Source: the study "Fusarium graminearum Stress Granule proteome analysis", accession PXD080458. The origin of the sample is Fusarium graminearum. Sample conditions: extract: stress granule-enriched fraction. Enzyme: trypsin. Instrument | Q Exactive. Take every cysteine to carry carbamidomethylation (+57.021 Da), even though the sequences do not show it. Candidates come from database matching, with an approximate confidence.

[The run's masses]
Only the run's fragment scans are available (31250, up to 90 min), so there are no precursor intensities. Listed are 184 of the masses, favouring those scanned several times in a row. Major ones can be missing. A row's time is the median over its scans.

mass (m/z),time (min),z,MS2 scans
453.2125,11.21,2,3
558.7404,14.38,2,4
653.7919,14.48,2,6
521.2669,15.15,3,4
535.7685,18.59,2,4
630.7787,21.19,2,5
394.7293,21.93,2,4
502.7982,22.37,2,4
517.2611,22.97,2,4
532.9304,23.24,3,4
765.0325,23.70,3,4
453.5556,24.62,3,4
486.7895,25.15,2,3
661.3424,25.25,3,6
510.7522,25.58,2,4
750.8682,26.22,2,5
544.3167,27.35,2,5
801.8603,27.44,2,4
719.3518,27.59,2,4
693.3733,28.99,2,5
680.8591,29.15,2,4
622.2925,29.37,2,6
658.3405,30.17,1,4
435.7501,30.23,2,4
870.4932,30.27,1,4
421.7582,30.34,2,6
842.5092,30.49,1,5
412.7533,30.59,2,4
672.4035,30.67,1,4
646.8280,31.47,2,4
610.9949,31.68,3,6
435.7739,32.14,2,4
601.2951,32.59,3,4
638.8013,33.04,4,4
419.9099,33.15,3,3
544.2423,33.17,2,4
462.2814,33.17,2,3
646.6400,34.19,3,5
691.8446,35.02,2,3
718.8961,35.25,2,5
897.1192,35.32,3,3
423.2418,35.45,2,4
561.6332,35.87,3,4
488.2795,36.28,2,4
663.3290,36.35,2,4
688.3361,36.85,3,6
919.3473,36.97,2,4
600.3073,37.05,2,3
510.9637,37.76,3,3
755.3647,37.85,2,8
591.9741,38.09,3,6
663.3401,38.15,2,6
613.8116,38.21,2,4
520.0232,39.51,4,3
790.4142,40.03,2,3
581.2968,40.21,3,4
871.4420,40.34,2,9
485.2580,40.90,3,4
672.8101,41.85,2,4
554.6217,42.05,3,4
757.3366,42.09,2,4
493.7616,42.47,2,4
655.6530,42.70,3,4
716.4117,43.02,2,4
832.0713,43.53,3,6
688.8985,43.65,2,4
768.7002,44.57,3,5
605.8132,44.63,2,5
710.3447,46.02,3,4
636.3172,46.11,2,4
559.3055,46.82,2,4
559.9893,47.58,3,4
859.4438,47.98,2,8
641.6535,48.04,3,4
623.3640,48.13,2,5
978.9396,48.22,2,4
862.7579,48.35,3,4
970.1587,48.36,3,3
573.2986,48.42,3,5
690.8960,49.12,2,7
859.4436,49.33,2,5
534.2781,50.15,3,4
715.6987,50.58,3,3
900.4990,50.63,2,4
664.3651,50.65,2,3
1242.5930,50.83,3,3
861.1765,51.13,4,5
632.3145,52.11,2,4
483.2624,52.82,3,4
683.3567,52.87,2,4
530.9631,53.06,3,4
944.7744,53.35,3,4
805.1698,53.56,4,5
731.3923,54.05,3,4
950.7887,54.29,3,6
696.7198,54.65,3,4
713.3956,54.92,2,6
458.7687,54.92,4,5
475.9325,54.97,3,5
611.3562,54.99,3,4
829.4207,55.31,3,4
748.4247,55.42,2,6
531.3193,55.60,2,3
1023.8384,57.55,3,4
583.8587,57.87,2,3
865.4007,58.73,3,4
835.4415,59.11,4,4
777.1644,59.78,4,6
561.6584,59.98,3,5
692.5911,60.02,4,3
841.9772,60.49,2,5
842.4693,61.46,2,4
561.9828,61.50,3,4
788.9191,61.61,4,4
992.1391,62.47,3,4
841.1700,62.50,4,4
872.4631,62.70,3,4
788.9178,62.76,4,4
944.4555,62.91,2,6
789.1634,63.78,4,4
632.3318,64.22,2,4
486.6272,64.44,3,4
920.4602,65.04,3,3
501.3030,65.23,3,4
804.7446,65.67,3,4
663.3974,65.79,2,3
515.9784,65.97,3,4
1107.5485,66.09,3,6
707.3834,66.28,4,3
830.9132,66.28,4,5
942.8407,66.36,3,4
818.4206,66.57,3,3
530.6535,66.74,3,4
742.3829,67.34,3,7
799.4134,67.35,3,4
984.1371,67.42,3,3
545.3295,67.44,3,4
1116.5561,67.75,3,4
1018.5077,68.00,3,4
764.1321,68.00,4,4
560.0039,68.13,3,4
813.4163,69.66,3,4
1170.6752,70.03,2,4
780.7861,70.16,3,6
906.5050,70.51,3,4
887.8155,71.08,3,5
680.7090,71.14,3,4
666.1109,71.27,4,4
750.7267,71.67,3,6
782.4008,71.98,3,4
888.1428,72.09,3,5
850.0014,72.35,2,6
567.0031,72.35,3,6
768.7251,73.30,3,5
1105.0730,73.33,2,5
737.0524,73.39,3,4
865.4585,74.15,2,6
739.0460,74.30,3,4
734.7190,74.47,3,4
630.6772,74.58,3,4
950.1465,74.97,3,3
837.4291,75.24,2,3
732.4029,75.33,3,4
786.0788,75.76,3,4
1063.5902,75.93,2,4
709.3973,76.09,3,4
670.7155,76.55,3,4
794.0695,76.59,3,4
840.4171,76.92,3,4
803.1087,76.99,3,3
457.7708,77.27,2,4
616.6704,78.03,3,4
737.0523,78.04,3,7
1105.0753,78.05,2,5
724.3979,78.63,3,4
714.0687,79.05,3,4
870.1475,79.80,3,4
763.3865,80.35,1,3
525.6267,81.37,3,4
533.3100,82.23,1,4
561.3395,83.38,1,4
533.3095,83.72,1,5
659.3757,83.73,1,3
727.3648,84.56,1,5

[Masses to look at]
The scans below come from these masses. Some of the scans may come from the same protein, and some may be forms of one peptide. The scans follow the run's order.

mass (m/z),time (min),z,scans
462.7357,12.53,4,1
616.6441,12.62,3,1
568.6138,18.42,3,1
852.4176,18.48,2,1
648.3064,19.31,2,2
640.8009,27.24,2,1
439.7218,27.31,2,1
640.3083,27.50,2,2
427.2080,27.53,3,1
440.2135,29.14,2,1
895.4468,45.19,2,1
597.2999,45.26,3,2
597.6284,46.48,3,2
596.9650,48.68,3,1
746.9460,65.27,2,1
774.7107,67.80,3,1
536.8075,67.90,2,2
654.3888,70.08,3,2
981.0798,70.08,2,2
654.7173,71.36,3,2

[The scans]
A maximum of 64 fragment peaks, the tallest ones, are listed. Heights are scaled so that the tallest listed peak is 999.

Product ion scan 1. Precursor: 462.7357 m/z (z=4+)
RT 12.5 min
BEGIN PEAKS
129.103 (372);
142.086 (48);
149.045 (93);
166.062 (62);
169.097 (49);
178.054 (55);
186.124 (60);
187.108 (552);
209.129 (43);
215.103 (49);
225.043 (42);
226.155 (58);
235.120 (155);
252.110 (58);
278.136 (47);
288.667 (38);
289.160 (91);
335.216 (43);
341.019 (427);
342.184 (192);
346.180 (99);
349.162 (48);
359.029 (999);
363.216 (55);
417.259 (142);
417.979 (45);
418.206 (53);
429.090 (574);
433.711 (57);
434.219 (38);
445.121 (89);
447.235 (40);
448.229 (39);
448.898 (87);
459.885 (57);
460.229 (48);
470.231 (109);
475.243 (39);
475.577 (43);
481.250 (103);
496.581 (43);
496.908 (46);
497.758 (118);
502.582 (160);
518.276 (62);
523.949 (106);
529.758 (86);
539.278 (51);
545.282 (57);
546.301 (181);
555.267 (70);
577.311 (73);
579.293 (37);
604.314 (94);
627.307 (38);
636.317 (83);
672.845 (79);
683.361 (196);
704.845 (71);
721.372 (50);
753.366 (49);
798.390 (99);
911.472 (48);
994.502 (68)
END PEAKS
Putative IDs:
1. DVKPHNVM(ox)IDHENRK 0.99
Identified fragments:
  129.10 y1-H2O
  187.11 a2
  215.10 b2
  289.16 b5^2
  342.18 y5^2
  346.18 b6^2
  349.16 internal PHN
  363.22 internal KPH
  417.26 y3
  447.24 y7-H2O^2
  448.23 internal PHNV
  460.23 b8-H2O^2
  470.23 y11^3
  497.76 y8-CH4SO^2
  502.58 y12^3
  529.76 y8^2
  545.28 y13^3
  546.30 y4
  577.31 b5
  579.29 y9^2
  604.31 y10-CH4SO^2
  627.31 y10-H2O^2
  636.32 y10^2
  672.85 y11-CH4SO^2
  683.36 y5
  704.85 y11^2
  721.37 y12-CH4SO^2
  753.37 y12^2
  798.39 y6
  911.47 y7

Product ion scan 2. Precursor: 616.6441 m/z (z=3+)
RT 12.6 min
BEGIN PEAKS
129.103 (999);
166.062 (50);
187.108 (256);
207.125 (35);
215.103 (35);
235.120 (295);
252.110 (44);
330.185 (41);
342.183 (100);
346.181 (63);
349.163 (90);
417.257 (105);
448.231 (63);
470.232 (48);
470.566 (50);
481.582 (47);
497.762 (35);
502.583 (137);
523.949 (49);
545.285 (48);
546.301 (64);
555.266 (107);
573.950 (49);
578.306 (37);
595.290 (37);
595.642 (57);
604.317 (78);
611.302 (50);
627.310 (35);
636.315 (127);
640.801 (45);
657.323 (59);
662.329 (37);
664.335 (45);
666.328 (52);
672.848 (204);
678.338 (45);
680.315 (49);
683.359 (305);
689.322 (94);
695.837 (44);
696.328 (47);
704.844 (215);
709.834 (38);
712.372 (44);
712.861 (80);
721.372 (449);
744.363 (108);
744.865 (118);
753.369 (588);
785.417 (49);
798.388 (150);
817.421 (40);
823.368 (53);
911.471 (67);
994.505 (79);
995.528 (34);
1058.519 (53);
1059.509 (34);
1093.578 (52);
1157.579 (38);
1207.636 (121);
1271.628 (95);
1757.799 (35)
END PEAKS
Same neutral mass as scan 1, at another charge and at about the same time. Recurring here: scan 1's y5, y5^2, y6, y7, y10^2, y11^2, y12^2 and y12^3.
Putative IDs:
1. DVKPHNVM(ox)IDHENRK 0.99
Identified fragments:
  129.10 y1-H2O
  187.11 a2
  215.10 b2
  342.18 y5^2
  346.18 b6^2
  349.16 internal PHN
  417.26 y3
  448.23 internal PHNV
  502.58 y12^3
  546.30 y4
  578.31 y14^3
  604.32 y10-CH4SO^2
  627.31 y10-H2O^2
  636.32 y10^2
  666.33 y5-NH3
  672.85 y11-CH4SO^2
  683.36 y5
  695.84 y11-H2O^2
  696.33 y11-NH3^2
  704.84 y11^2
  721.37 y12-CH4SO^2
  744.36 y12-H2O^2
  744.87 y12-NH3^2
  753.37 y12^2
  785.42 y13-CH4SO^2
  798.39 y6
  817.42 y13^2
  911.47 y7
  994.51 y8-CH4SO
  1058.52 y8
  1093.58 y9-CH4SO
  1157.58 y9
  1271.63 y10

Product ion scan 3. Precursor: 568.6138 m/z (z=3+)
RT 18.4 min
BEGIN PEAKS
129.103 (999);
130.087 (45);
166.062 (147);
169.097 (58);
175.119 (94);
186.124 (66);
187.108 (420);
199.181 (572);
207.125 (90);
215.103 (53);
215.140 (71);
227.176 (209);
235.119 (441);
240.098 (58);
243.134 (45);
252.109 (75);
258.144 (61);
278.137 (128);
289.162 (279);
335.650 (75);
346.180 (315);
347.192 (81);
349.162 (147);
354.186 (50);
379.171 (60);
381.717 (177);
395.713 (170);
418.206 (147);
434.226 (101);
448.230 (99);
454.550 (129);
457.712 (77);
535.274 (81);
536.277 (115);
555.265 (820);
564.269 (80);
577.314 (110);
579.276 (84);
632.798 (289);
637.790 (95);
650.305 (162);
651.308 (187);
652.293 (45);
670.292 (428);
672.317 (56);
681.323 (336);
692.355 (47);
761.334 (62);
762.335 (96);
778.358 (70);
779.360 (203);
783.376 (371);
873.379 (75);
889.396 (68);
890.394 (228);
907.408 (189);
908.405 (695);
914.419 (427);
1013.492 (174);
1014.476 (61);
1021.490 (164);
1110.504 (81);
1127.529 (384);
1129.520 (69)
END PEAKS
Against scan 2, this peptide measures about 144.09 Da lighter. The peaks in common include scan 2's b2 and b6^2. Shifted by that mass, divided by the ion's charge: that scan's y8 to 914.42 (y7 here), y9 to 1013.49 (y8 here), y10 to 1127.53 (y9 here), y10^2 to 564.27 (y9^2 here), y11^2 to 632.80 (y10^2 here).
Putative IDs:
1. DVKPHNVMIDHENR 0.99
Identified fragments:
  175.12 y1
  187.11 a2
  207.13 internal PH-CO
  215.10 b2
  235.12 internal PH
  252.11 internal HN
  278.14 y4^2
  289.16 y2
  335.65 y5^2
  346.18 b6^2
  349.16 internal PHN
  395.71 b7^2
  418.21 y3
  448.23 internal PHNV
  454.55 y11^3
  457.71 y7^2
  555.27 y4
  564.27 y9^2
  577.31 b5
  579.28 internal PHNVM
  632.80 y10^2
  670.29 y5
  672.32 y11-H2O^2
  681.32 y11^2
  692.36 internal PHNVMI
  783.38 y6
  914.42 y7
  1013.49 y8
  1110.50 y9-NH3
  1127.53 y9
Likely co-fragmented peptide: LLEQDTSAEK (2+), giving b2 227.18, y3 347.19, y4 434.23, y5 535.27, y6 650.31, y7 778.36, y8 907.41

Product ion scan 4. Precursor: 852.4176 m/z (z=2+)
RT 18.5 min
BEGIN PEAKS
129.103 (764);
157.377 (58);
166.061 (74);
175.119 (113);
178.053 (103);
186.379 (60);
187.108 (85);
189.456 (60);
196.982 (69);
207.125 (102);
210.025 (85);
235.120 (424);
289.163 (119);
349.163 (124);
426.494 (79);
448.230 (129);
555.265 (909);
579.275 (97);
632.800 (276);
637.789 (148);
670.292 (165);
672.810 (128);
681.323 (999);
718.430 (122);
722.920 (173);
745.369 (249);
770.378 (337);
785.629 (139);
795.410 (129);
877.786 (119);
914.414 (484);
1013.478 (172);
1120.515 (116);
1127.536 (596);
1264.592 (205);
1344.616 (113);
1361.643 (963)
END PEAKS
Same neutral mass as scan 3, in a different charge state and at about the same time. Shared peaks include that scan's y2, y4, y5, y7, y8, y9, y10^2 and y11^2.
Putative IDs:
1. DVKPHNVMIDHENR 0.99
Identified fragments:
  175.12 y1
  187.11 a2
  207.13 internal PH-CO
  235.12 internal PH
  289.16 y2
  349.16 internal PHN
  448.23 internal PHNV
  555.27 y4
  579.28 internal PHNVM
  632.80 y10^2
  670.29 y5
  672.81 y11-NH3^2
  681.32 y11^2
  745.37 y12^2
  914.41 y7
  1013.48 y8
  1127.54 y9
  1264.59 y10
  1344.62 y11-NH3
  1361.64 y11

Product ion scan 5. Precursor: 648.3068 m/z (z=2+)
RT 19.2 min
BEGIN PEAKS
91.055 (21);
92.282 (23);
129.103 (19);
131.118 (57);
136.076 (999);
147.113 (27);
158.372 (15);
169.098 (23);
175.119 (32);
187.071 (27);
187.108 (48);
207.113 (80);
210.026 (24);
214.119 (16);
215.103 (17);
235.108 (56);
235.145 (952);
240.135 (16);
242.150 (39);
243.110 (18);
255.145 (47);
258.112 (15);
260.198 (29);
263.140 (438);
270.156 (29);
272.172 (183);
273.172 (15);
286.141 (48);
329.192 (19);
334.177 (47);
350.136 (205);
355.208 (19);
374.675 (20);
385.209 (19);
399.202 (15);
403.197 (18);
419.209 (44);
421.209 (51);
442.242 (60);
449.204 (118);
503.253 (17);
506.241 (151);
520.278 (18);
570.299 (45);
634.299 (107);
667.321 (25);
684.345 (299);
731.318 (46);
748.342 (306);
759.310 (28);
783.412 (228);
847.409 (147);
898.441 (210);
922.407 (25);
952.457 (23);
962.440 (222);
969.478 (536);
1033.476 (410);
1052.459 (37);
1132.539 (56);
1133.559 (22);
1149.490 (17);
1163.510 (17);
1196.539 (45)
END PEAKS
Putative IDs:
1. VYADVNQSM(ox)PR 0.99
Identified fragments:
  136.08 imm(Y)
  175.12 y1
  187.07 internal AD
  187.11 internal DV-CO
  207.11 internal YA-CO
  214.12 internal VN
  215.10 internal DV
  235.11 internal YA
  235.15 a2
  243.11 internal NQ
  255.15 y2-NH3
  263.14 b2
  272.17 y2
  286.14 internal ADV
  334.18 b3
  350.14 internal YAD
  355.21 y3-CH4SO
  374.68 y6^2
  419.21 y3
  421.21 a4
  442.24 y4-CH4SO
  449.20 b4
  506.24 y4
  570.30 y5-CH4SO
  634.30 y5
  684.35 y6-CH4SO
  731.32 y6-NH3
  748.34 y6
  783.41 y7-CH4SO
  847.41 y7
  898.44 y8-CH4SO
  962.44 y8
  969.48 y9-CH4SO
  1033.48 y9
  1132.54 y10-CH4SO
  1196.54 y10

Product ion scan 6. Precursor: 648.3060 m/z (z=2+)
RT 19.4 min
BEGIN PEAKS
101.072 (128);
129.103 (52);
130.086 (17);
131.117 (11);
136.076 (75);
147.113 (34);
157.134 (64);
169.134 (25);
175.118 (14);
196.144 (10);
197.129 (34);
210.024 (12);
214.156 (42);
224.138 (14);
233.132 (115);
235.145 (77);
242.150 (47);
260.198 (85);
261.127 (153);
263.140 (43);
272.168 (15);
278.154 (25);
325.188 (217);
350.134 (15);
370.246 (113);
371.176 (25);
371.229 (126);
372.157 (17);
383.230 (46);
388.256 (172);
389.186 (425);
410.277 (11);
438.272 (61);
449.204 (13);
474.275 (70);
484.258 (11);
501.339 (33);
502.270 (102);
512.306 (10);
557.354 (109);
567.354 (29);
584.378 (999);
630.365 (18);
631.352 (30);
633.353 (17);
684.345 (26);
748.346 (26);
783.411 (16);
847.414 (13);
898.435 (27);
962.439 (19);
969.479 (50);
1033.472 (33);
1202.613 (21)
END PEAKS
The same precursor as scan 5 and at about the same time. The peaks in common include that scan's b2, b4, y1, y2, y6, y7, y8 and y9.
Putative IDs:
1. VYADVNQSM(ox)PR 0.90
Identified fragments:
  101.07 imm(Q)
  136.08 imm(Y)
  175.12 y1
  235.15 a2
  263.14 b2
  272.17 y2
  449.20 b4
  684.35 y6-CH4SO
  748.35 y6
  783.41 y7-CH4SO
  847.41 y7
  898.44 y8-CH4SO
  962.44 y8
  969.48 y9-CH4SO
  1033.47 y9

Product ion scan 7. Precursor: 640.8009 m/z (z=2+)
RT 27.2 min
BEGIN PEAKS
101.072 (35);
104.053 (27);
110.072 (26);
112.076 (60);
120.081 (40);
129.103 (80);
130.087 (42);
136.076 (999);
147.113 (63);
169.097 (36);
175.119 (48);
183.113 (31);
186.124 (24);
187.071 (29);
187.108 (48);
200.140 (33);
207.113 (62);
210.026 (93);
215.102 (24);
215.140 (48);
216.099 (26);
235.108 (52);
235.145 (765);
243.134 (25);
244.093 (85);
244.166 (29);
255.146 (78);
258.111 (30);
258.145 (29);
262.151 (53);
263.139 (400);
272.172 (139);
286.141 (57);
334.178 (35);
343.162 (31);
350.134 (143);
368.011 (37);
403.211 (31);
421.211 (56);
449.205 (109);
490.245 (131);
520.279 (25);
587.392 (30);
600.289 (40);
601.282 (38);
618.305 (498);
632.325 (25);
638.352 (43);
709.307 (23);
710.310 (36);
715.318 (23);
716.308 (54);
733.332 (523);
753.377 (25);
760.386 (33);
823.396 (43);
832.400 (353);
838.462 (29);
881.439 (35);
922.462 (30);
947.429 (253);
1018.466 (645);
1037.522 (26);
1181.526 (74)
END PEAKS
Relative to scan 6, the neutral mass is about 15.01 Da lighter. Recurring here: that scan's b2, b4, y1 and y2. Shifted by that mass: that scan's y6 to 733.33, y7 to 832.40, y8 to 947.43, y9 to 1018.47.
Putative IDs:
1. VYADVN(deam)QSMPR 0.99
Identified fragments:
  101.07 imm(Q)
  104.05 imm(M)
  136.08 imm(Y)
  175.12 y1
  187.07 internal AD
  187.11 internal DV-CO
  207.11 internal YA-CO
  215.10 internal DV
  216.10 internal QS
  235.11 internal YA
  235.15 a2
  244.09 internal N(deam)Q
  255.15 y2-NH3
  263.14 b2
  272.17 y2
  286.14 internal ADV
  334.18 b3
  343.16 internal VN(deam)Q
  350.13 internal YAD
  403.21 y3
  421.21 a4
  449.21 b4
  490.25 y4
  600.29 y5-H2O
  601.28 y5-NH3
  618.31 y5
  715.32 y6-H2O
  716.31 y6-NH3
  733.33 y6
  832.40 y7
  947.43 y8
  1018.47 y9
  1181.53 y10

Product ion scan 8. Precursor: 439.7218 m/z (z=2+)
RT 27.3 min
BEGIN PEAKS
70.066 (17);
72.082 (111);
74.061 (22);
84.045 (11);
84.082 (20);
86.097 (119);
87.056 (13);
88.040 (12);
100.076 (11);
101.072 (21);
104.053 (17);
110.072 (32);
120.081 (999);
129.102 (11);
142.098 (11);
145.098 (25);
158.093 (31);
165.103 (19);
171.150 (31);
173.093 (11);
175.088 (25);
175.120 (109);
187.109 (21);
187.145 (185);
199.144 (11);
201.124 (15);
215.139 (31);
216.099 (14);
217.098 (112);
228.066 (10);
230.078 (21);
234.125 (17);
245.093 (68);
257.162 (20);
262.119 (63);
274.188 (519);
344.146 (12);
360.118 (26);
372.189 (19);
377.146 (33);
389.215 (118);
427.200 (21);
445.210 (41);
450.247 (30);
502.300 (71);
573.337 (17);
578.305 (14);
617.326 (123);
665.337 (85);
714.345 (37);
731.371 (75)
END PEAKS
Putative IDs:
1. FNDIDVR 0.99
Identified fragments:
  72.08 imm(V)
  86.10 imm(L/I)
  87.06 imm(N)
  88.04 imm(D)
  120.08 imm(F)
  158.09 y1-NH3
  175.12 y1
  230.08 internal ND
  234.13 a2
  245.09 b2-NH3
  257.16 y2-NH3
  262.12 b2
  274.19 y2
  344.15 internal DID
  360.12 b3-NH3
  372.19 y3-NH3
  377.15 b3
  389.22 y3
  502.30 y4
  617.33 y5
  714.35 y6-NH3
  731.37 y6

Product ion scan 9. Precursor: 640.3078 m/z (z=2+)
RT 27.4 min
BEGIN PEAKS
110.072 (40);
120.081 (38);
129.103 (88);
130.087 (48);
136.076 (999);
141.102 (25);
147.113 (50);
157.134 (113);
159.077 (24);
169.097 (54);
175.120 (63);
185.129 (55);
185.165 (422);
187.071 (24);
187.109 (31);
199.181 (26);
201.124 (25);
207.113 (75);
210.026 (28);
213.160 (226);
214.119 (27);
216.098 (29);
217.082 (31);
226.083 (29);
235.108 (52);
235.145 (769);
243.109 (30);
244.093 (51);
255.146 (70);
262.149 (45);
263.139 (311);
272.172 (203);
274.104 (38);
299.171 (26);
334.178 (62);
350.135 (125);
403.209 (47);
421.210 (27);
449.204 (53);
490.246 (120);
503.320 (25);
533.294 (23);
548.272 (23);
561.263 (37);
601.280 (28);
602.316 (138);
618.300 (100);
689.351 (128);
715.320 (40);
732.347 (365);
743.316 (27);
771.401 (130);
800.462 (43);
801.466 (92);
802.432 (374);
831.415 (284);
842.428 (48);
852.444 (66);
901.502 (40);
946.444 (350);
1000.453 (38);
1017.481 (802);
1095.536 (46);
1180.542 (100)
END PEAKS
Relative to scan 7, the neutral mass is about 0.99 Da lighter. Recurring here: that scan's b2, b3, b4, y1, y2, y3, y4 and y5. Moved by the same mass: scan 7's y6 to 732.35, y7 to 831.42, y8 to 946.44, y9 to 1017.48, y10 to 1180.54.
Putative IDs:
1. VYADVNQSMPR 0.99
Identified fragments:
  136.08 imm(Y)
  159.08 internal AD-CO
  175.12 y1
  187.07 internal AD
  207.11 internal YA-CO
  214.12 internal VN
  216.10 internal QS
  235.11 internal YA
  235.15 a2
  243.11 internal NQ
  255.15 y2-NH3
  263.14 b2
  272.17 y2
  334.18 b3
  350.14 internal YAD
  403.21 y3
  421.21 a4
  449.20 b4
  490.25 y4
  548.27 b5
  601.28 y5-NH3
  618.30 y5
  715.32 y6-NH3
  732.35 y6
  831.42 y7
  946.44 y8
  1000.45 y9-NH3
  1017.48 y9
  1180.54 y10
Likely co-fragmented peptide: ALNEYADKLDK (2+), giving y1 147.11, b2 185.13, b3 299.17, y4 503.32, y7 852.44, y9 1095.54

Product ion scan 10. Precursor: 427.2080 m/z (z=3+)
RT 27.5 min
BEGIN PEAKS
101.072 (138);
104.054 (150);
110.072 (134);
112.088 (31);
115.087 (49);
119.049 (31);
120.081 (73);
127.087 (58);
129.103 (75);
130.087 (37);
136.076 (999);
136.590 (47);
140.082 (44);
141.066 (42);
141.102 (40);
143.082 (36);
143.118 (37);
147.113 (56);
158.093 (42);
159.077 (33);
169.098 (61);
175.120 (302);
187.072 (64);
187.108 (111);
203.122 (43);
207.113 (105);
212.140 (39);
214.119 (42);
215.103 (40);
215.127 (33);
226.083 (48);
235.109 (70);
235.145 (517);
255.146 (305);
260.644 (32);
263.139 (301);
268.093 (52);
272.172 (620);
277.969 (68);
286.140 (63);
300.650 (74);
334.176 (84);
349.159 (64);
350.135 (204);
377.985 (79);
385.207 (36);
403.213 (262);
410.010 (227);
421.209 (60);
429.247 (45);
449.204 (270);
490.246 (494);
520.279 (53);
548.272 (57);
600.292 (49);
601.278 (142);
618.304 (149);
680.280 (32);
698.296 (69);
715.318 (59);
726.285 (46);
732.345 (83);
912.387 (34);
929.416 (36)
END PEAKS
The same neutral mass as scan 9, in a different charge state and at about the same time. Shared peaks include that scan's b4, b5, y1, y2, y3, y4, y5 and y6.
Putative IDs:
1. VYADVNQSMPR 0.99
Identified fragments:
  101.07 imm(Q)
  104.05 imm(M)
  112.09 imm(R-NH3)
  136.08 imm(Y)
  136.59 y2^2
  158.09 y1-NH3
  159.08 internal AD-CO
  175.12 y1
  187.07 internal AD
  187.11 internal DV-CO
  207.11 internal YA-CO
  214.12 internal VN
  215.10 internal DV
  235.11 internal YA
  235.15 a2
  255.15 y2-NH3
  263.14 b2
  272.17 y2
  286.14 internal ADV
  300.65 y5-H2O^2
  334.18 b3
  350.14 internal YAD
  403.21 y3
  421.21 prec-H2O^3
  449.20 b4
  490.25 y4
  520.28 a5
  548.27 b5
  600.29 y5-H2O
  601.28 y5-NH3
  618.30 y5
  715.32 y6-NH3
  732.35 y6
  929.42 y8-NH3

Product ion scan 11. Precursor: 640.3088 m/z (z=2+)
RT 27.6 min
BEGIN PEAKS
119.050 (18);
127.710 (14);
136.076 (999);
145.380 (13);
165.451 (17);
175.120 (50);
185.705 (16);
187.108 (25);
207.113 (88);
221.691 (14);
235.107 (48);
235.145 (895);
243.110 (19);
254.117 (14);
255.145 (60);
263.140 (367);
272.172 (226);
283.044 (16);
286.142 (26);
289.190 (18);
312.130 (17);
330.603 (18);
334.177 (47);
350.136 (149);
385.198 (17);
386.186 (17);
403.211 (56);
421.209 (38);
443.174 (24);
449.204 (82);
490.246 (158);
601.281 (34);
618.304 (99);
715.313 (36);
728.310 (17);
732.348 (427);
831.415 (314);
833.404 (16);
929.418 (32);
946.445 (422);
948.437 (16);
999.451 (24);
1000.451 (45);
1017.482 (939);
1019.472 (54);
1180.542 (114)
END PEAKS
Same neutral mass as scan 10, in a different charge state and at about the same time. Recurring here: that scan's b3, b4, y1, y2, y3, y4, y5 and y6.
Putative IDs:
1. VYADVNQSMPR 0.99
Identified fragments:
  136.08 imm(Y)
  175.12 y1
  207.11 internal YA-CO
  235.11 internal YA
  235.15 a2
  243.11 internal NQ
  255.15 y2-NH3
  263.14 b2
  272.17 y2
  286.14 internal ADV
  334.18 b3
  350.14 internal YAD
  386.19 y3-NH3
  403.21 y3
  421.21 a4
  449.20 b4
  490.25 y4
  601.28 y5-NH3
  618.30 y5
  732.35 y6
  831.42 y7
  929.42 y8-NH3
  946.45 y8
  1000.45 y9-NH3
  1017.48 y9
  1180.54 y10

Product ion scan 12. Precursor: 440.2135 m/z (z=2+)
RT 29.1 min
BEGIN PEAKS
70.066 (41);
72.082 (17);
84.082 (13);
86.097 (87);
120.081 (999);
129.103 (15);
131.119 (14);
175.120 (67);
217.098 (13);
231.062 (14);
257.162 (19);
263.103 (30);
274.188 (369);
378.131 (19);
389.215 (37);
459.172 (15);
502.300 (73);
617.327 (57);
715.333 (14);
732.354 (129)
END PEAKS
Compared with scan 8, this peptide measures about 0.98 Da heavier. Recurring here: scan 8's y1, y2, y3, y4 and y5. Moved by the same mass: that scan's b2 to 263.10, b3 to 378.13, y6 to 732.35.
Putative IDs:
1. FN(deam)DIDVR 0.99
Identified fragments:
  72.08 imm(V)
  86.10 imm(L/I)
  120.08 imm(F)
  175.12 y1
  231.06 internal N(deam)D
  257.16 y2-NH3
  263.10 b2
  274.19 y2
  378.13 b3
  389.22 y3
  459.17 internal N(deam)DID
  502.30 y4
  617.33 y5
  715.33 y6-NH3
  732.35 y6

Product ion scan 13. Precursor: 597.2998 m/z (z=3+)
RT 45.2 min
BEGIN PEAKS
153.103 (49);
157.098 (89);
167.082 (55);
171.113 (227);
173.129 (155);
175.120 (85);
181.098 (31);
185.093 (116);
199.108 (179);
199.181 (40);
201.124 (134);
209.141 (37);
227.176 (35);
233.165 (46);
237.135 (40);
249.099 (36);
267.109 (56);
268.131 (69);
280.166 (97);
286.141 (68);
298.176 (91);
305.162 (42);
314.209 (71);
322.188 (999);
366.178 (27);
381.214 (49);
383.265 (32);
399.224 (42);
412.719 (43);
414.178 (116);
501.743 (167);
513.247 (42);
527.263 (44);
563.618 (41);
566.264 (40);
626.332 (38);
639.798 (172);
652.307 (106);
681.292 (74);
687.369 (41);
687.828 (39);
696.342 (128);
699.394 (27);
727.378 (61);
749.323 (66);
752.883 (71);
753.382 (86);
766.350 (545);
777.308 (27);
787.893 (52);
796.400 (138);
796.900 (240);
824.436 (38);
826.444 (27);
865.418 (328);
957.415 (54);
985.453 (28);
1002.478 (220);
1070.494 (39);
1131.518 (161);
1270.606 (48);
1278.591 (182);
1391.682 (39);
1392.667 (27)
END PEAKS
Putative IDs:
1. TPSLIFEHVNNTDFR 0.99
Identified fragments:
  157.10 internal PS-CO
  167.08 internal PS-H2O
  171.11 a2
  173.13 internal SL-CO
  175.12 y1
  181.10 b2-H2O
  185.09 internal PS
  199.11 b2
  199.18 internal LI-CO
  201.12 internal SL
  209.14 internal HV-CO
  227.18 internal LI
  237.14 internal HV
  249.10 internal EH-H2O
  267.11 internal EH
  268.13 b3-H2O
  280.17 internal PSL-H2O
  286.14 b3
  298.18 internal PSL
  305.16 y2-NH3
  314.21 internal SLI
  322.19 y2
  366.18 internal EHV
  381.21 b4-H2O
  399.22 b4
  414.18 internal FEH
  501.74 y8^2
  513.25 internal FEHV
  527.26 internal IFEH
  563.62 y14^3
  566.26 y9^2
  639.80 y10^2
  652.31 y5
  687.37 internal PSLIFE
  687.83 y11-NH3^2
  696.34 y11^2
  749.32 y6-NH3
  752.88 y12^2
  753.38 y12^2 isotope
  766.35 y6
  787.89 y13-NH3^2
  796.40 y13^2
  796.90 y13^2 isotope
  865.42 y7
  985.45 y8-NH3
  1002.48 y8
  1131.52 y9
  1278.59 y10
  1391.68 y11

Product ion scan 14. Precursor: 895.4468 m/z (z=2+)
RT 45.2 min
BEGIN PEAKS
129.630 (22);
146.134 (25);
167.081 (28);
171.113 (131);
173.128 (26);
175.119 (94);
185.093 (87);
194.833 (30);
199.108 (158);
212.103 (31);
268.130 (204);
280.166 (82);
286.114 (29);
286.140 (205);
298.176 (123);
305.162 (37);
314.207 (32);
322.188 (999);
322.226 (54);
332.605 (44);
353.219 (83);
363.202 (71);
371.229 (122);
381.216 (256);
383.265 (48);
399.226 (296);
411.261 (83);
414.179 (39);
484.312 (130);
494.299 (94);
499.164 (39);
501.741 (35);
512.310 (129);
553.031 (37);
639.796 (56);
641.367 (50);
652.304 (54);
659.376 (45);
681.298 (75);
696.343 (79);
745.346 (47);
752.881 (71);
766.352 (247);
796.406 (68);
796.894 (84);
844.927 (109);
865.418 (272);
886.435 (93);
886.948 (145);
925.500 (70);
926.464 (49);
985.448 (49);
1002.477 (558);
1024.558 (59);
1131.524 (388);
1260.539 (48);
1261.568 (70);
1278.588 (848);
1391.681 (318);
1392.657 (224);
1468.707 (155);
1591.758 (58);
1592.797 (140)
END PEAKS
Same neutral mass as scan 13, at another charge and at about the same time. The peaks in common include scan 13's y8^2, y9, y10, y10^2, y11, y11^2, y12^2 and y13^2.
Putative IDs:
1. TPSLIFEHVNNTDFR 0.99
Identified fragments:
  167.08 internal PS-H2O
  171.11 a2
  175.12 y1
  185.09 internal PS
  199.11 b2
  268.13 b3-H2O
  280.17 internal PSL-H2O
  286.14 b3
  298.18 internal PSL
  305.16 y2-NH3
  314.21 internal SLI
  322.19 y2
  371.23 a4
  381.22 b4-H2O
  399.23 b4
  411.26 internal PSLI
  414.18 internal FEH
  484.31 a5
  494.30 b5-H2O
  501.74 y8^2
  512.31 b5
  639.80 y10^2
  641.37 b6-H2O
  652.30 y5
  659.38 b6
  696.34 y11^2
  752.88 y12^2
  766.35 y6
  796.41 y13^2
  844.93 y14^2
  865.42 y7
  886.44 prec-H2O^2
  886.95 prec-NH3^2
  985.45 y8-NH3
  1002.48 y8
  1024.56 b9
  1131.52 y9
  1261.57 y10-NH3
  1278.59 y10
  1391.68 y11
  1468.71 b13

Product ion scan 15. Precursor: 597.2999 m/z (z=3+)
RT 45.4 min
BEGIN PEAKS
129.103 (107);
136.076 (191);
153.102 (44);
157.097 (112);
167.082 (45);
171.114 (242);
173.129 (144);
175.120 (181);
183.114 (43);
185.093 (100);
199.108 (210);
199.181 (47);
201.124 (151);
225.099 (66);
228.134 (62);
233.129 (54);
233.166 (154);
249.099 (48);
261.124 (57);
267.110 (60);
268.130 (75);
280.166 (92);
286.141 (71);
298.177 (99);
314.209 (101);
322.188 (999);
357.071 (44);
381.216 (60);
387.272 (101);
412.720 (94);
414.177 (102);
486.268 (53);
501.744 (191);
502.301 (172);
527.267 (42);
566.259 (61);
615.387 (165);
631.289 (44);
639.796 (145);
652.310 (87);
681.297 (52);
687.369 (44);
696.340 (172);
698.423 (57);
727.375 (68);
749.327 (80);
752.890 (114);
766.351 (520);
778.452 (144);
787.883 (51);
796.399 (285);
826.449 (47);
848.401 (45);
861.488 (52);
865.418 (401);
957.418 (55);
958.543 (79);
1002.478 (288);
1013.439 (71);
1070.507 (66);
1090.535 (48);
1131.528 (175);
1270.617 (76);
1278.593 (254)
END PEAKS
The same precursor as scan 13 and at about the same time. Shared peaks include that scan's y8^2, y9, y9^2, y10, y10^2, y11^2, y12^2 and y13^2.
Putative IDs:
1. TPSLIFEHVNNTDFR 0.99
Identified fragments:
  157.10 internal PS-CO
  167.08 internal PS-H2O
  171.11 a2
  173.13 internal SL-CO
  175.12 y1
  183.11 internal SL-H2O
  185.09 internal PS
  199.11 b2
  201.12 internal SL
  249.10 internal EH-H2O
  261.12 y4-NH3^2
  267.11 internal EH
  268.13 b3-H2O
  280.17 internal PSL-H2O
  286.14 b3
  298.18 internal PSL
  314.21 internal SLI
  322.19 y2
  381.22 b4-H2O
  414.18 internal FEH
  501.74 y8^2
  527.27 internal IFEH
  566.26 y9^2
  631.29 y10-NH3^2
  639.80 y10^2
  652.31 y5
  687.37 internal PSLIFE
  696.34 y11^2
  749.33 y6-NH3
  752.89 y12^2
  766.35 y6
  787.88 y13-NH3^2
  796.40 y13^2
  848.40 y7-NH3
  865.42 y7
  1002.48 y8
  1131.53 y9
  1278.59 y10

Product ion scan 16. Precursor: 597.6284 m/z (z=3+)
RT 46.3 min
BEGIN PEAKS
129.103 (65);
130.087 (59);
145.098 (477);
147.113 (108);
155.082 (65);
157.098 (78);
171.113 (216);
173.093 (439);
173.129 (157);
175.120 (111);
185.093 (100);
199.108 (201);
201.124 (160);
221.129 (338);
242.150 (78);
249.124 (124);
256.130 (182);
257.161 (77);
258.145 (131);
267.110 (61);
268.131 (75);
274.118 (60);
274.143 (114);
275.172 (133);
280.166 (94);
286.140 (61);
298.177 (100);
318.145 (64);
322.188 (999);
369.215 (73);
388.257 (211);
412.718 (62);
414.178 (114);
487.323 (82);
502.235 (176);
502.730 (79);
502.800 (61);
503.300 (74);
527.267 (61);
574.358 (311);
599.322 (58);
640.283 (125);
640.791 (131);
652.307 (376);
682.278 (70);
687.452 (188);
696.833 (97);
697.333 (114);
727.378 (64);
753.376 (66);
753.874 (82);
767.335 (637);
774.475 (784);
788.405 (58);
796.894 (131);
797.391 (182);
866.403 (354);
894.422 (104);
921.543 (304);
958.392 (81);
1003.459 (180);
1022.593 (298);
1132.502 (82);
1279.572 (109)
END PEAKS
Relative to scan 14, the neutral mass is about 0.98 Da heavier. Recurring here: scan 14's b2, b3, y1, y2 and y5. Moved by the same mass, divided by the ion's charge: that scan's y6 to 767.34, y7 to 866.40, y8 to 1003.46, y8^2 to 502.24, y9 to 1132.50.
Putative IDs:
1. TPSLIFEHVN(deam)NTDFR 0.98
Identified fragments:
  171.11 a2
  175.12 y1
  199.11 b2
  258.15 a3
  268.13 b3-H2O
  280.17 internal PSL-H2O
  286.14 b3
  298.18 internal PSL
  318.15 y5-NH3^2
  322.19 y2
  414.18 internal FEH
  502.24 y8^2
  527.27 internal IFEH
  652.31 y5
  696.83 y11^2
  697.33 y11^2 isotope
  753.38 y12^2
  753.87 y12^2 isotope
  767.34 y6
  796.89 y13^2
  797.39 y13^2 isotope
  866.40 y7
  1003.46 y8
  1132.50 y9
  1279.57 y10

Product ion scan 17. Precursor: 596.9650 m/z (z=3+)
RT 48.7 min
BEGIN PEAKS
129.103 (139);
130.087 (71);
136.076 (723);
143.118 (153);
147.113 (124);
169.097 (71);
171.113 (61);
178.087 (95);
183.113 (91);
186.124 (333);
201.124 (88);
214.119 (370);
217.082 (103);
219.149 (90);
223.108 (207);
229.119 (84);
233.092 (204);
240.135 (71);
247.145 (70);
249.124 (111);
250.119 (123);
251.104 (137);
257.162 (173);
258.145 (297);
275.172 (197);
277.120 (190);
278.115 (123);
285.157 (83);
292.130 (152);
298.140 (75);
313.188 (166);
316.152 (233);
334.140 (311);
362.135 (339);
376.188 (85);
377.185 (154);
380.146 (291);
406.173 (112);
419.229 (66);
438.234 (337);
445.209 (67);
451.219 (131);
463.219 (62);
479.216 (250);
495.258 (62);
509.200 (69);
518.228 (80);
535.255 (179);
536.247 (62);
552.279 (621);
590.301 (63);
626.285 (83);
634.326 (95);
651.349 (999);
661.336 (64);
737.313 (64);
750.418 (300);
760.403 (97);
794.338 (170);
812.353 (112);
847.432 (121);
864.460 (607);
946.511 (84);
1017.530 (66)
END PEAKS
Putative IDs:
1. YSEVFEGINVVNYQK 0.99
Identified fragments:
  129.10 y1-H2O
  130.09 y1-NH3
  136.08 imm(Y)
  143.12 internal GI-CO
  147.11 y1
  171.11 internal GI
  186.12 internal NV-CO
  201.12 internal EV-CO
  214.12 internal NV
  217.08 internal SE
  219.15 internal VF-CO
  223.11 a2
  229.12 internal EV
  233.09 b2-H2O
  247.15 internal VF
  249.12 internal FE-CO
  250.12 internal NY-CO
  251.10 b2
  257.16 y2-H2O
  258.15 y2-NH3
  275.17 y2
  277.12 internal FE
  278.12 internal NY
  285.16 internal GIN
  292.13 internal YQ
  298.14 internal SEV-H2O
  313.19 internal NVV
  316.15 internal SEV
  334.14 internal FEG
  362.14 b3-H2O
  376.19 internal EVF
  377.19 internal VNY
  380.15 b3
  406.17 internal NYQ
  438.23 y3
  451.22 a4
  463.22 internal SEVF
  479.22 b4
  535.26 y4-NH3
  552.28 y4
  626.29 b5
  634.33 y5-NH3
  651.35 y5
  737.31 b6-H2O
  750.42 y6
  794.34 b7-H2O
  812.35 b7
  847.43 y7-NH3
  864.46 y7

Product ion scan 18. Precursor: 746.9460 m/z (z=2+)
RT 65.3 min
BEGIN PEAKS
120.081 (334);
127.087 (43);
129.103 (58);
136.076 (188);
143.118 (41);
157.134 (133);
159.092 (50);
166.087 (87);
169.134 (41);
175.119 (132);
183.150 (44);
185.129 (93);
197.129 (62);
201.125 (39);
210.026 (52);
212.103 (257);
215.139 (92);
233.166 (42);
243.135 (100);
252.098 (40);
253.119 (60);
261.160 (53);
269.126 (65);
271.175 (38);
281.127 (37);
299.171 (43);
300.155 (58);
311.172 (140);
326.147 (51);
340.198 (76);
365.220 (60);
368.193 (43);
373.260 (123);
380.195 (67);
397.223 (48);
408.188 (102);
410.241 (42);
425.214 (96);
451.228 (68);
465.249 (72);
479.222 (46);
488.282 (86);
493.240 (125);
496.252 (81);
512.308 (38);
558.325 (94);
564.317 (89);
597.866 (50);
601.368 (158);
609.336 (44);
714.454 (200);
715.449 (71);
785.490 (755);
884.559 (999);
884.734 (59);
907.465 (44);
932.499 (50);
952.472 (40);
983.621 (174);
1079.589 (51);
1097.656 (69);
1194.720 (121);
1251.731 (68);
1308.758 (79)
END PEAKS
Putative IDs:
1. LAGGPNVVALLDVVR 0.99
Identified fragments:
  157.13 a2
  175.12 y1
  185.13 b2
  212.10 internal PN
  269.13 internal GPN
  271.18 a4
  299.17 b4
  311.17 internal PNV
  326.15 internal GGPN
  368.19 internal GPNV
  373.26 y3
  410.24 internal PNVV
  488.28 y4
  493.24 b6-NH3
  597.87 y11^2
  601.37 y5
  609.34 b7
  714.45 y6
  785.49 y7
  884.56 y8
  983.62 y9
  1194.72 y11
  1251.73 y12
  1308.76 y13

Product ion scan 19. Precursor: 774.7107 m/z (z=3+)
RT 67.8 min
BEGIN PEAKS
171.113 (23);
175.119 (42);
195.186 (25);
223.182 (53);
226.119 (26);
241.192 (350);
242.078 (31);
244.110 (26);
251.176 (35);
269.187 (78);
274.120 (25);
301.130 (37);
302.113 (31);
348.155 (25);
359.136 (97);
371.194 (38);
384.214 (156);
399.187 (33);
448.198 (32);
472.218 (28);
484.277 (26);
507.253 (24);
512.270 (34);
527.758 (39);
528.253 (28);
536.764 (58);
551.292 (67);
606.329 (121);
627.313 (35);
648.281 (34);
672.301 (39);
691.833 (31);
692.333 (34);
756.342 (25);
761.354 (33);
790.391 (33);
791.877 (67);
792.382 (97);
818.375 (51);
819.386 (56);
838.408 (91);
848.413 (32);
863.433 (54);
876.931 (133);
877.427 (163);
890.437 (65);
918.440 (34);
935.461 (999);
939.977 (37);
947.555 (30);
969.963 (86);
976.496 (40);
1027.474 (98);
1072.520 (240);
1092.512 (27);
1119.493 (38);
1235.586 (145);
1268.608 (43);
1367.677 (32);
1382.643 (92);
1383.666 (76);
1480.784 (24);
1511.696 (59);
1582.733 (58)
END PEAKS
Putative IDs:
1. (ac)-LIDWGLAEFYHPGTEYNVR 0.75
Identified fragments:
  171.11 internal GL
  175.12 y1
  241.19 a2
  244.11 internal WG
  251.18 b2-H2O
  269.19 b2
  274.12 internal DW-CO
  301.13 internal YH
  302.11 internal DW
  348.16 internal AEF
  359.14 internal DWG
  371.19 internal GLAE
  384.21 b3
  448.20 internal FYH
  472.22 internal IDWG
  527.76 y9-H2O^2
  528.25 y9-NH3^2
  536.76 y9^2
  551.29 y4
  627.31 b5
  691.83 y11^2
  692.33 y11^2 isotope
  791.88 y13^2
  792.38 y13^2 isotope
  838.41 y7
  848.41 y14^2
  876.93 y15^2
  877.43 y15^2 isotope
  918.44 y8-NH3
  935.46 y8
  969.96 y16^2
  1027.47 y17^2
  1072.52 y9
  1235.59 y10
  1382.64 y11
  1511.70 y12
  1582.73 y13

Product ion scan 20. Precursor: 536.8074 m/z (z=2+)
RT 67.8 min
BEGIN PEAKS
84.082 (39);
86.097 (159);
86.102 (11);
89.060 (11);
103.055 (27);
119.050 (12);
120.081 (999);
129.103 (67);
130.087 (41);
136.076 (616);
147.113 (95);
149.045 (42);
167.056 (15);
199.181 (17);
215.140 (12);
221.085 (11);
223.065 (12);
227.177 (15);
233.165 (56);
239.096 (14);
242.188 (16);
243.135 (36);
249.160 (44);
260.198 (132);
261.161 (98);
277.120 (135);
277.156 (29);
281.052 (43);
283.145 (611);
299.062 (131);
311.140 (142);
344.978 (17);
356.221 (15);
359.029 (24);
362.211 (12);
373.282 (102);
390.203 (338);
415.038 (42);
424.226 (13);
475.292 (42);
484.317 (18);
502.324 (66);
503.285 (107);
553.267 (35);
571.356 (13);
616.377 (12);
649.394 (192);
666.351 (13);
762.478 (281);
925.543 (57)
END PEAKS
Putative IDs:
1. FYIFELLK 0.99
Identified fragments:
  84.08 imm(K-NH3)
  86.10 imm(L/I)
  120.08 imm(F)
  129.10 y1-H2O
  130.09 y1-NH3
  136.08 imm(Y)
  147.11 y1
  199.18 internal LL-CO
  215.14 internal EL-CO
  227.18 internal LL
  233.17 internal IF-CO
  242.19 y2-H2O
  243.14 internal EL
  249.16 internal YI-CO
  260.20 y2
  261.16 internal IF
  277.12 internal FE
  277.16 internal YI
  283.15 a2
  311.14 b2
  356.22 internal ELL
  373.28 y3
  390.20 internal IFE
  424.23 b3
  484.32 y4-H2O
  502.32 y4
  503.29 internal IFEL
  553.27 internal YIFE
  649.39 y5
  762.48 y6
  925.54 y7

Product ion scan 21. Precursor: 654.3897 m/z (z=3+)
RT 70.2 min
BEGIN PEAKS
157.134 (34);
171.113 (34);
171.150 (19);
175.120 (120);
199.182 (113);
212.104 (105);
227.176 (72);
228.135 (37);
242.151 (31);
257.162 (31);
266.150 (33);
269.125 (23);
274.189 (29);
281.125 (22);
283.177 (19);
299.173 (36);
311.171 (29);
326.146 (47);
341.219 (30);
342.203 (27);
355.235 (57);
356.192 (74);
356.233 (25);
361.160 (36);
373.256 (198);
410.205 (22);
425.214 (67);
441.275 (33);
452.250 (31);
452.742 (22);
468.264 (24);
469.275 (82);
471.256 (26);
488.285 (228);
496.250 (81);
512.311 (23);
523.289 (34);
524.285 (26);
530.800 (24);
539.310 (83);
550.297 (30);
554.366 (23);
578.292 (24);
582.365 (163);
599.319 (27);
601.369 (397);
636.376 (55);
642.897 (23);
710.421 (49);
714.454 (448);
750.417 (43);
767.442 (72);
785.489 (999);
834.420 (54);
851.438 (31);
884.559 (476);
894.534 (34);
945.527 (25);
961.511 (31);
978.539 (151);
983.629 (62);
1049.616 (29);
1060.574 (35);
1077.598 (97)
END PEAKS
Relative to scan 18, the neutral mass is about 468.27 Da heavier. Shared peaks include scan 18's y1, y3, y4, y5, y6, y7, y8 and y9. Shifted by that mass: scan 18's b4 to 767.44 (b8 here), b7 to 1077.60 (b11 here).
Putative IDs:
1. ILQNLAGGPNVVALLDVVR 0.99
Identified fragments:
  171.11 internal VA
  175.12 y1
  199.18 a2
  212.10 internal PN
  227.18 b2
  228.14 internal NL
  242.15 internal LQ
  257.16 y2-NH3
  269.13 internal GPN
  274.19 y2
  299.17 internal NLA
  311.17 internal PNV
  326.15 internal GGPN
  342.20 internal LLD
  355.24 b3
  356.19 internal LQN
  356.23 y3-NH3
  373.26 y3
  441.28 internal LLDV
  452.25 b4-NH3
  469.28 b4
  471.26 y4-NH3
  488.29 y4
  554.37 a5
  582.37 b5
  601.37 y5
  636.38 b6-NH3
  710.42 b7
  714.45 y6
  750.42 b8-NH3
  767.44 b8
  785.49 y7
  884.56 y8
  961.51 b10-NH3
  978.54 b10
  983.63 y9
  1049.62 a11
  1060.57 b11-NH3
  1077.60 b11

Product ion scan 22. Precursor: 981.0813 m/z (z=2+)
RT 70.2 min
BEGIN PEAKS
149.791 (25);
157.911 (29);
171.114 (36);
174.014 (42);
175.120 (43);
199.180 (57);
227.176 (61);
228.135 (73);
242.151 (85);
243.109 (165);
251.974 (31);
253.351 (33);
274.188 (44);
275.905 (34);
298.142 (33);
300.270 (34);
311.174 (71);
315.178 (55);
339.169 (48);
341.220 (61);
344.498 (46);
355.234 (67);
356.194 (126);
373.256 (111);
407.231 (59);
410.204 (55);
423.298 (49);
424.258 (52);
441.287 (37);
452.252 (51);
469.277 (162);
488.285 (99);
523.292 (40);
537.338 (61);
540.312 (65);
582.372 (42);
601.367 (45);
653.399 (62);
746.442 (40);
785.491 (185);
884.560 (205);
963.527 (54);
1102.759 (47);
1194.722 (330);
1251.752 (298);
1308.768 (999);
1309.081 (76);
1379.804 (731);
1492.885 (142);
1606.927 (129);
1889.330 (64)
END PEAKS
The same neutral mass as scan 21, at another charge and at about the same time. Recurring here: that scan's b4, y1, y2, y3, y4, y5, y7 and y8.
Putative IDs:
1. ILQNLAGGPNVVALLDVVR 0.99
Identified fragments:
  171.11 internal VA
  175.12 y1
  199.18 a2
  227.18 b2
  228.14 internal NL
  242.15 internal LQ
  243.11 internal QN
  274.19 y2
  311.17 internal PNV
  355.23 b3
  356.19 internal LQN
  373.26 y3
  441.29 a4
  452.25 b4-NH3
  469.28 b4
  488.29 y4
  601.37 y5
  653.40 b6
  785.49 y7
  884.56 y8
  1194.72 y11
  1251.75 y12
  1308.77 y13
  1379.80 y14
  1492.89 y15
  1606.93 y16

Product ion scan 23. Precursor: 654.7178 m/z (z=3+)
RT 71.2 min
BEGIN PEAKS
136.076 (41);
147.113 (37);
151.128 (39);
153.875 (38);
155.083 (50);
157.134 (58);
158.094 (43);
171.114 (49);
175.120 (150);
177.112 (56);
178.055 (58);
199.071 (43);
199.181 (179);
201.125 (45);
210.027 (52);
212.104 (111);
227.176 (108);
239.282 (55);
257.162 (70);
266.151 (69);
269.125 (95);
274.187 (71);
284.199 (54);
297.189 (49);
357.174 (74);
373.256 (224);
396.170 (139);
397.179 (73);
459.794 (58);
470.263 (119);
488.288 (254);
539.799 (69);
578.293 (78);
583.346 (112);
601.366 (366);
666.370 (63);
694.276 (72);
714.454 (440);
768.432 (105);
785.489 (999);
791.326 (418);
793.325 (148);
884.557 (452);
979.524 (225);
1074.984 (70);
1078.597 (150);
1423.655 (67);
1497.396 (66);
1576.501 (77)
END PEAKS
Relative to scan 22, this peptide measures about 0.98 Da heavier. The peaks in common include that scan's b2, y1, y2, y3, y4, y5, y7 and y8. Shifted by that mass: that scan's b4 to 470.26.
Putative IDs:
1. ILQN(deam)LAGGPNVVALLDVVR 0.95
2. ILQ(deam)NLAGGPNVVALLDVVR 0.05
Localization is not certain.
Identified fragments for the leading candidate:
  155.08 internal GP
  158.09 y1-NH3
  171.11 internal VA
  175.12 y1
  199.18 a2
  212.10 internal PN
  227.18 b2
  257.16 y2-NH3
  269.13 internal GPN
  274.19 y2
  284.20 internal VAL
  373.26 y3
  470.26 b4
  488.29 y4
  583.35 b5
  601.37 y5
  714.45 y6
  768.43 b8
  785.49 y7
  884.56 y8
  979.52 b10
  1078.60 b11

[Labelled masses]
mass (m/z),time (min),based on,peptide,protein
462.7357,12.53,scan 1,DVKPHNVM(ox)IDHENRK,Casein kinase II subunit alpha (A0A2H3HQ37)
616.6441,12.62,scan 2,DVKPHNVM(ox)IDHENRK,Casein kinase II subunit alpha (A0A2H3HQ37)
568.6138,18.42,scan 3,DVKPHNVMIDHENR,Casein kinase II subunit alpha (A0A2H3HQ37)
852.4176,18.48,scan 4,DVKPHNVMIDHENR,Casein kinase II subunit alpha (A0A2H3HQ37)
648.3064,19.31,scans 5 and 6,VYADVNQSM(ox)PR,Casein kinase II subunit alpha (A0A2H3HQ37)
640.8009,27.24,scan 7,VYADVN(deam)QSMPR,Casein kinase II subunit alpha (A0A2H3HQ37)
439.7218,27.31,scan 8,FNDIDVR,Casein kinase II subunit alpha (A0A2H3HQ37)
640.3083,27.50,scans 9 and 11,VYADVNQSMPR,Casein kinase II subunit alpha (A0A2H3HQ37)
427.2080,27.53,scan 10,VYADVNQSMPR,Casein kinase II subunit alpha (A0A2H3HQ37)
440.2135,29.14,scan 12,FN(deam)DIDVR,Casein kinase II subunit alpha (A0A2H3HQ37)
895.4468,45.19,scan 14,TPSLIFEHVNNTDFR,Casein kinase II subunit alpha (A0A2H3HQ37)
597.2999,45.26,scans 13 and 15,TPSLIFEHVNNTDFR,Casein kinase II subunit alpha (A0A2H3HQ37)
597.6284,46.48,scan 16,TPSLIFEHVN(deam)NTDFR,Casein kinase II subunit alpha (A0A2H3HQ37)
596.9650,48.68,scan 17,YSEVFEGINVVNYQK,Casein kinase II subunit alpha (A0A2H3HQ37)
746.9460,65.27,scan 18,LAGGPNVVALLDVVR,Casein kinase II subunit alpha (A0A2H3HQ37)
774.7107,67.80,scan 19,(ac)-LIDWGLAEFYHPGTEYNVR (uncertain),"Casein kinase II subunit alpha (A0A2H3HQ37), if the peptide is right"
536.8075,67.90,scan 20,FYIFELLK,Casein kinase II subunit alpha (A0A2H3HQ37)
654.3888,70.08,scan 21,ILQNLAGGPNVVALLDVVR,Casein kinase II subunit alpha (A0A2H3HQ37)
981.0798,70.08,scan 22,ILQNLAGGPNVVALLDVVR,Casein kinase II subunit alpha (A0A2H3HQ37)
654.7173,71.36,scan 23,ILQN(deam)LAGGPNVVALLDVVR (site uncertain),Casein kinase II subunit alpha (A0A2H3HQ37)

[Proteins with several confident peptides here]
- Scans 1, 2, 3, 4, 5, 6, 7, 8, 9, 10, 11, 12, 13, 14, 15, 16, 17, 18, 20, 21, 22 and 23: 9 peptides of Casein kinase II subunit alpha (MDCFG202_LOCUS496246, A0A2H3HQ37, Gibberella zeae). These scans cover residues 4-14, 43-57, 77-95, 101-115, 121-135 and 149-163 of its 340 residues. Scan 19 may belong here too.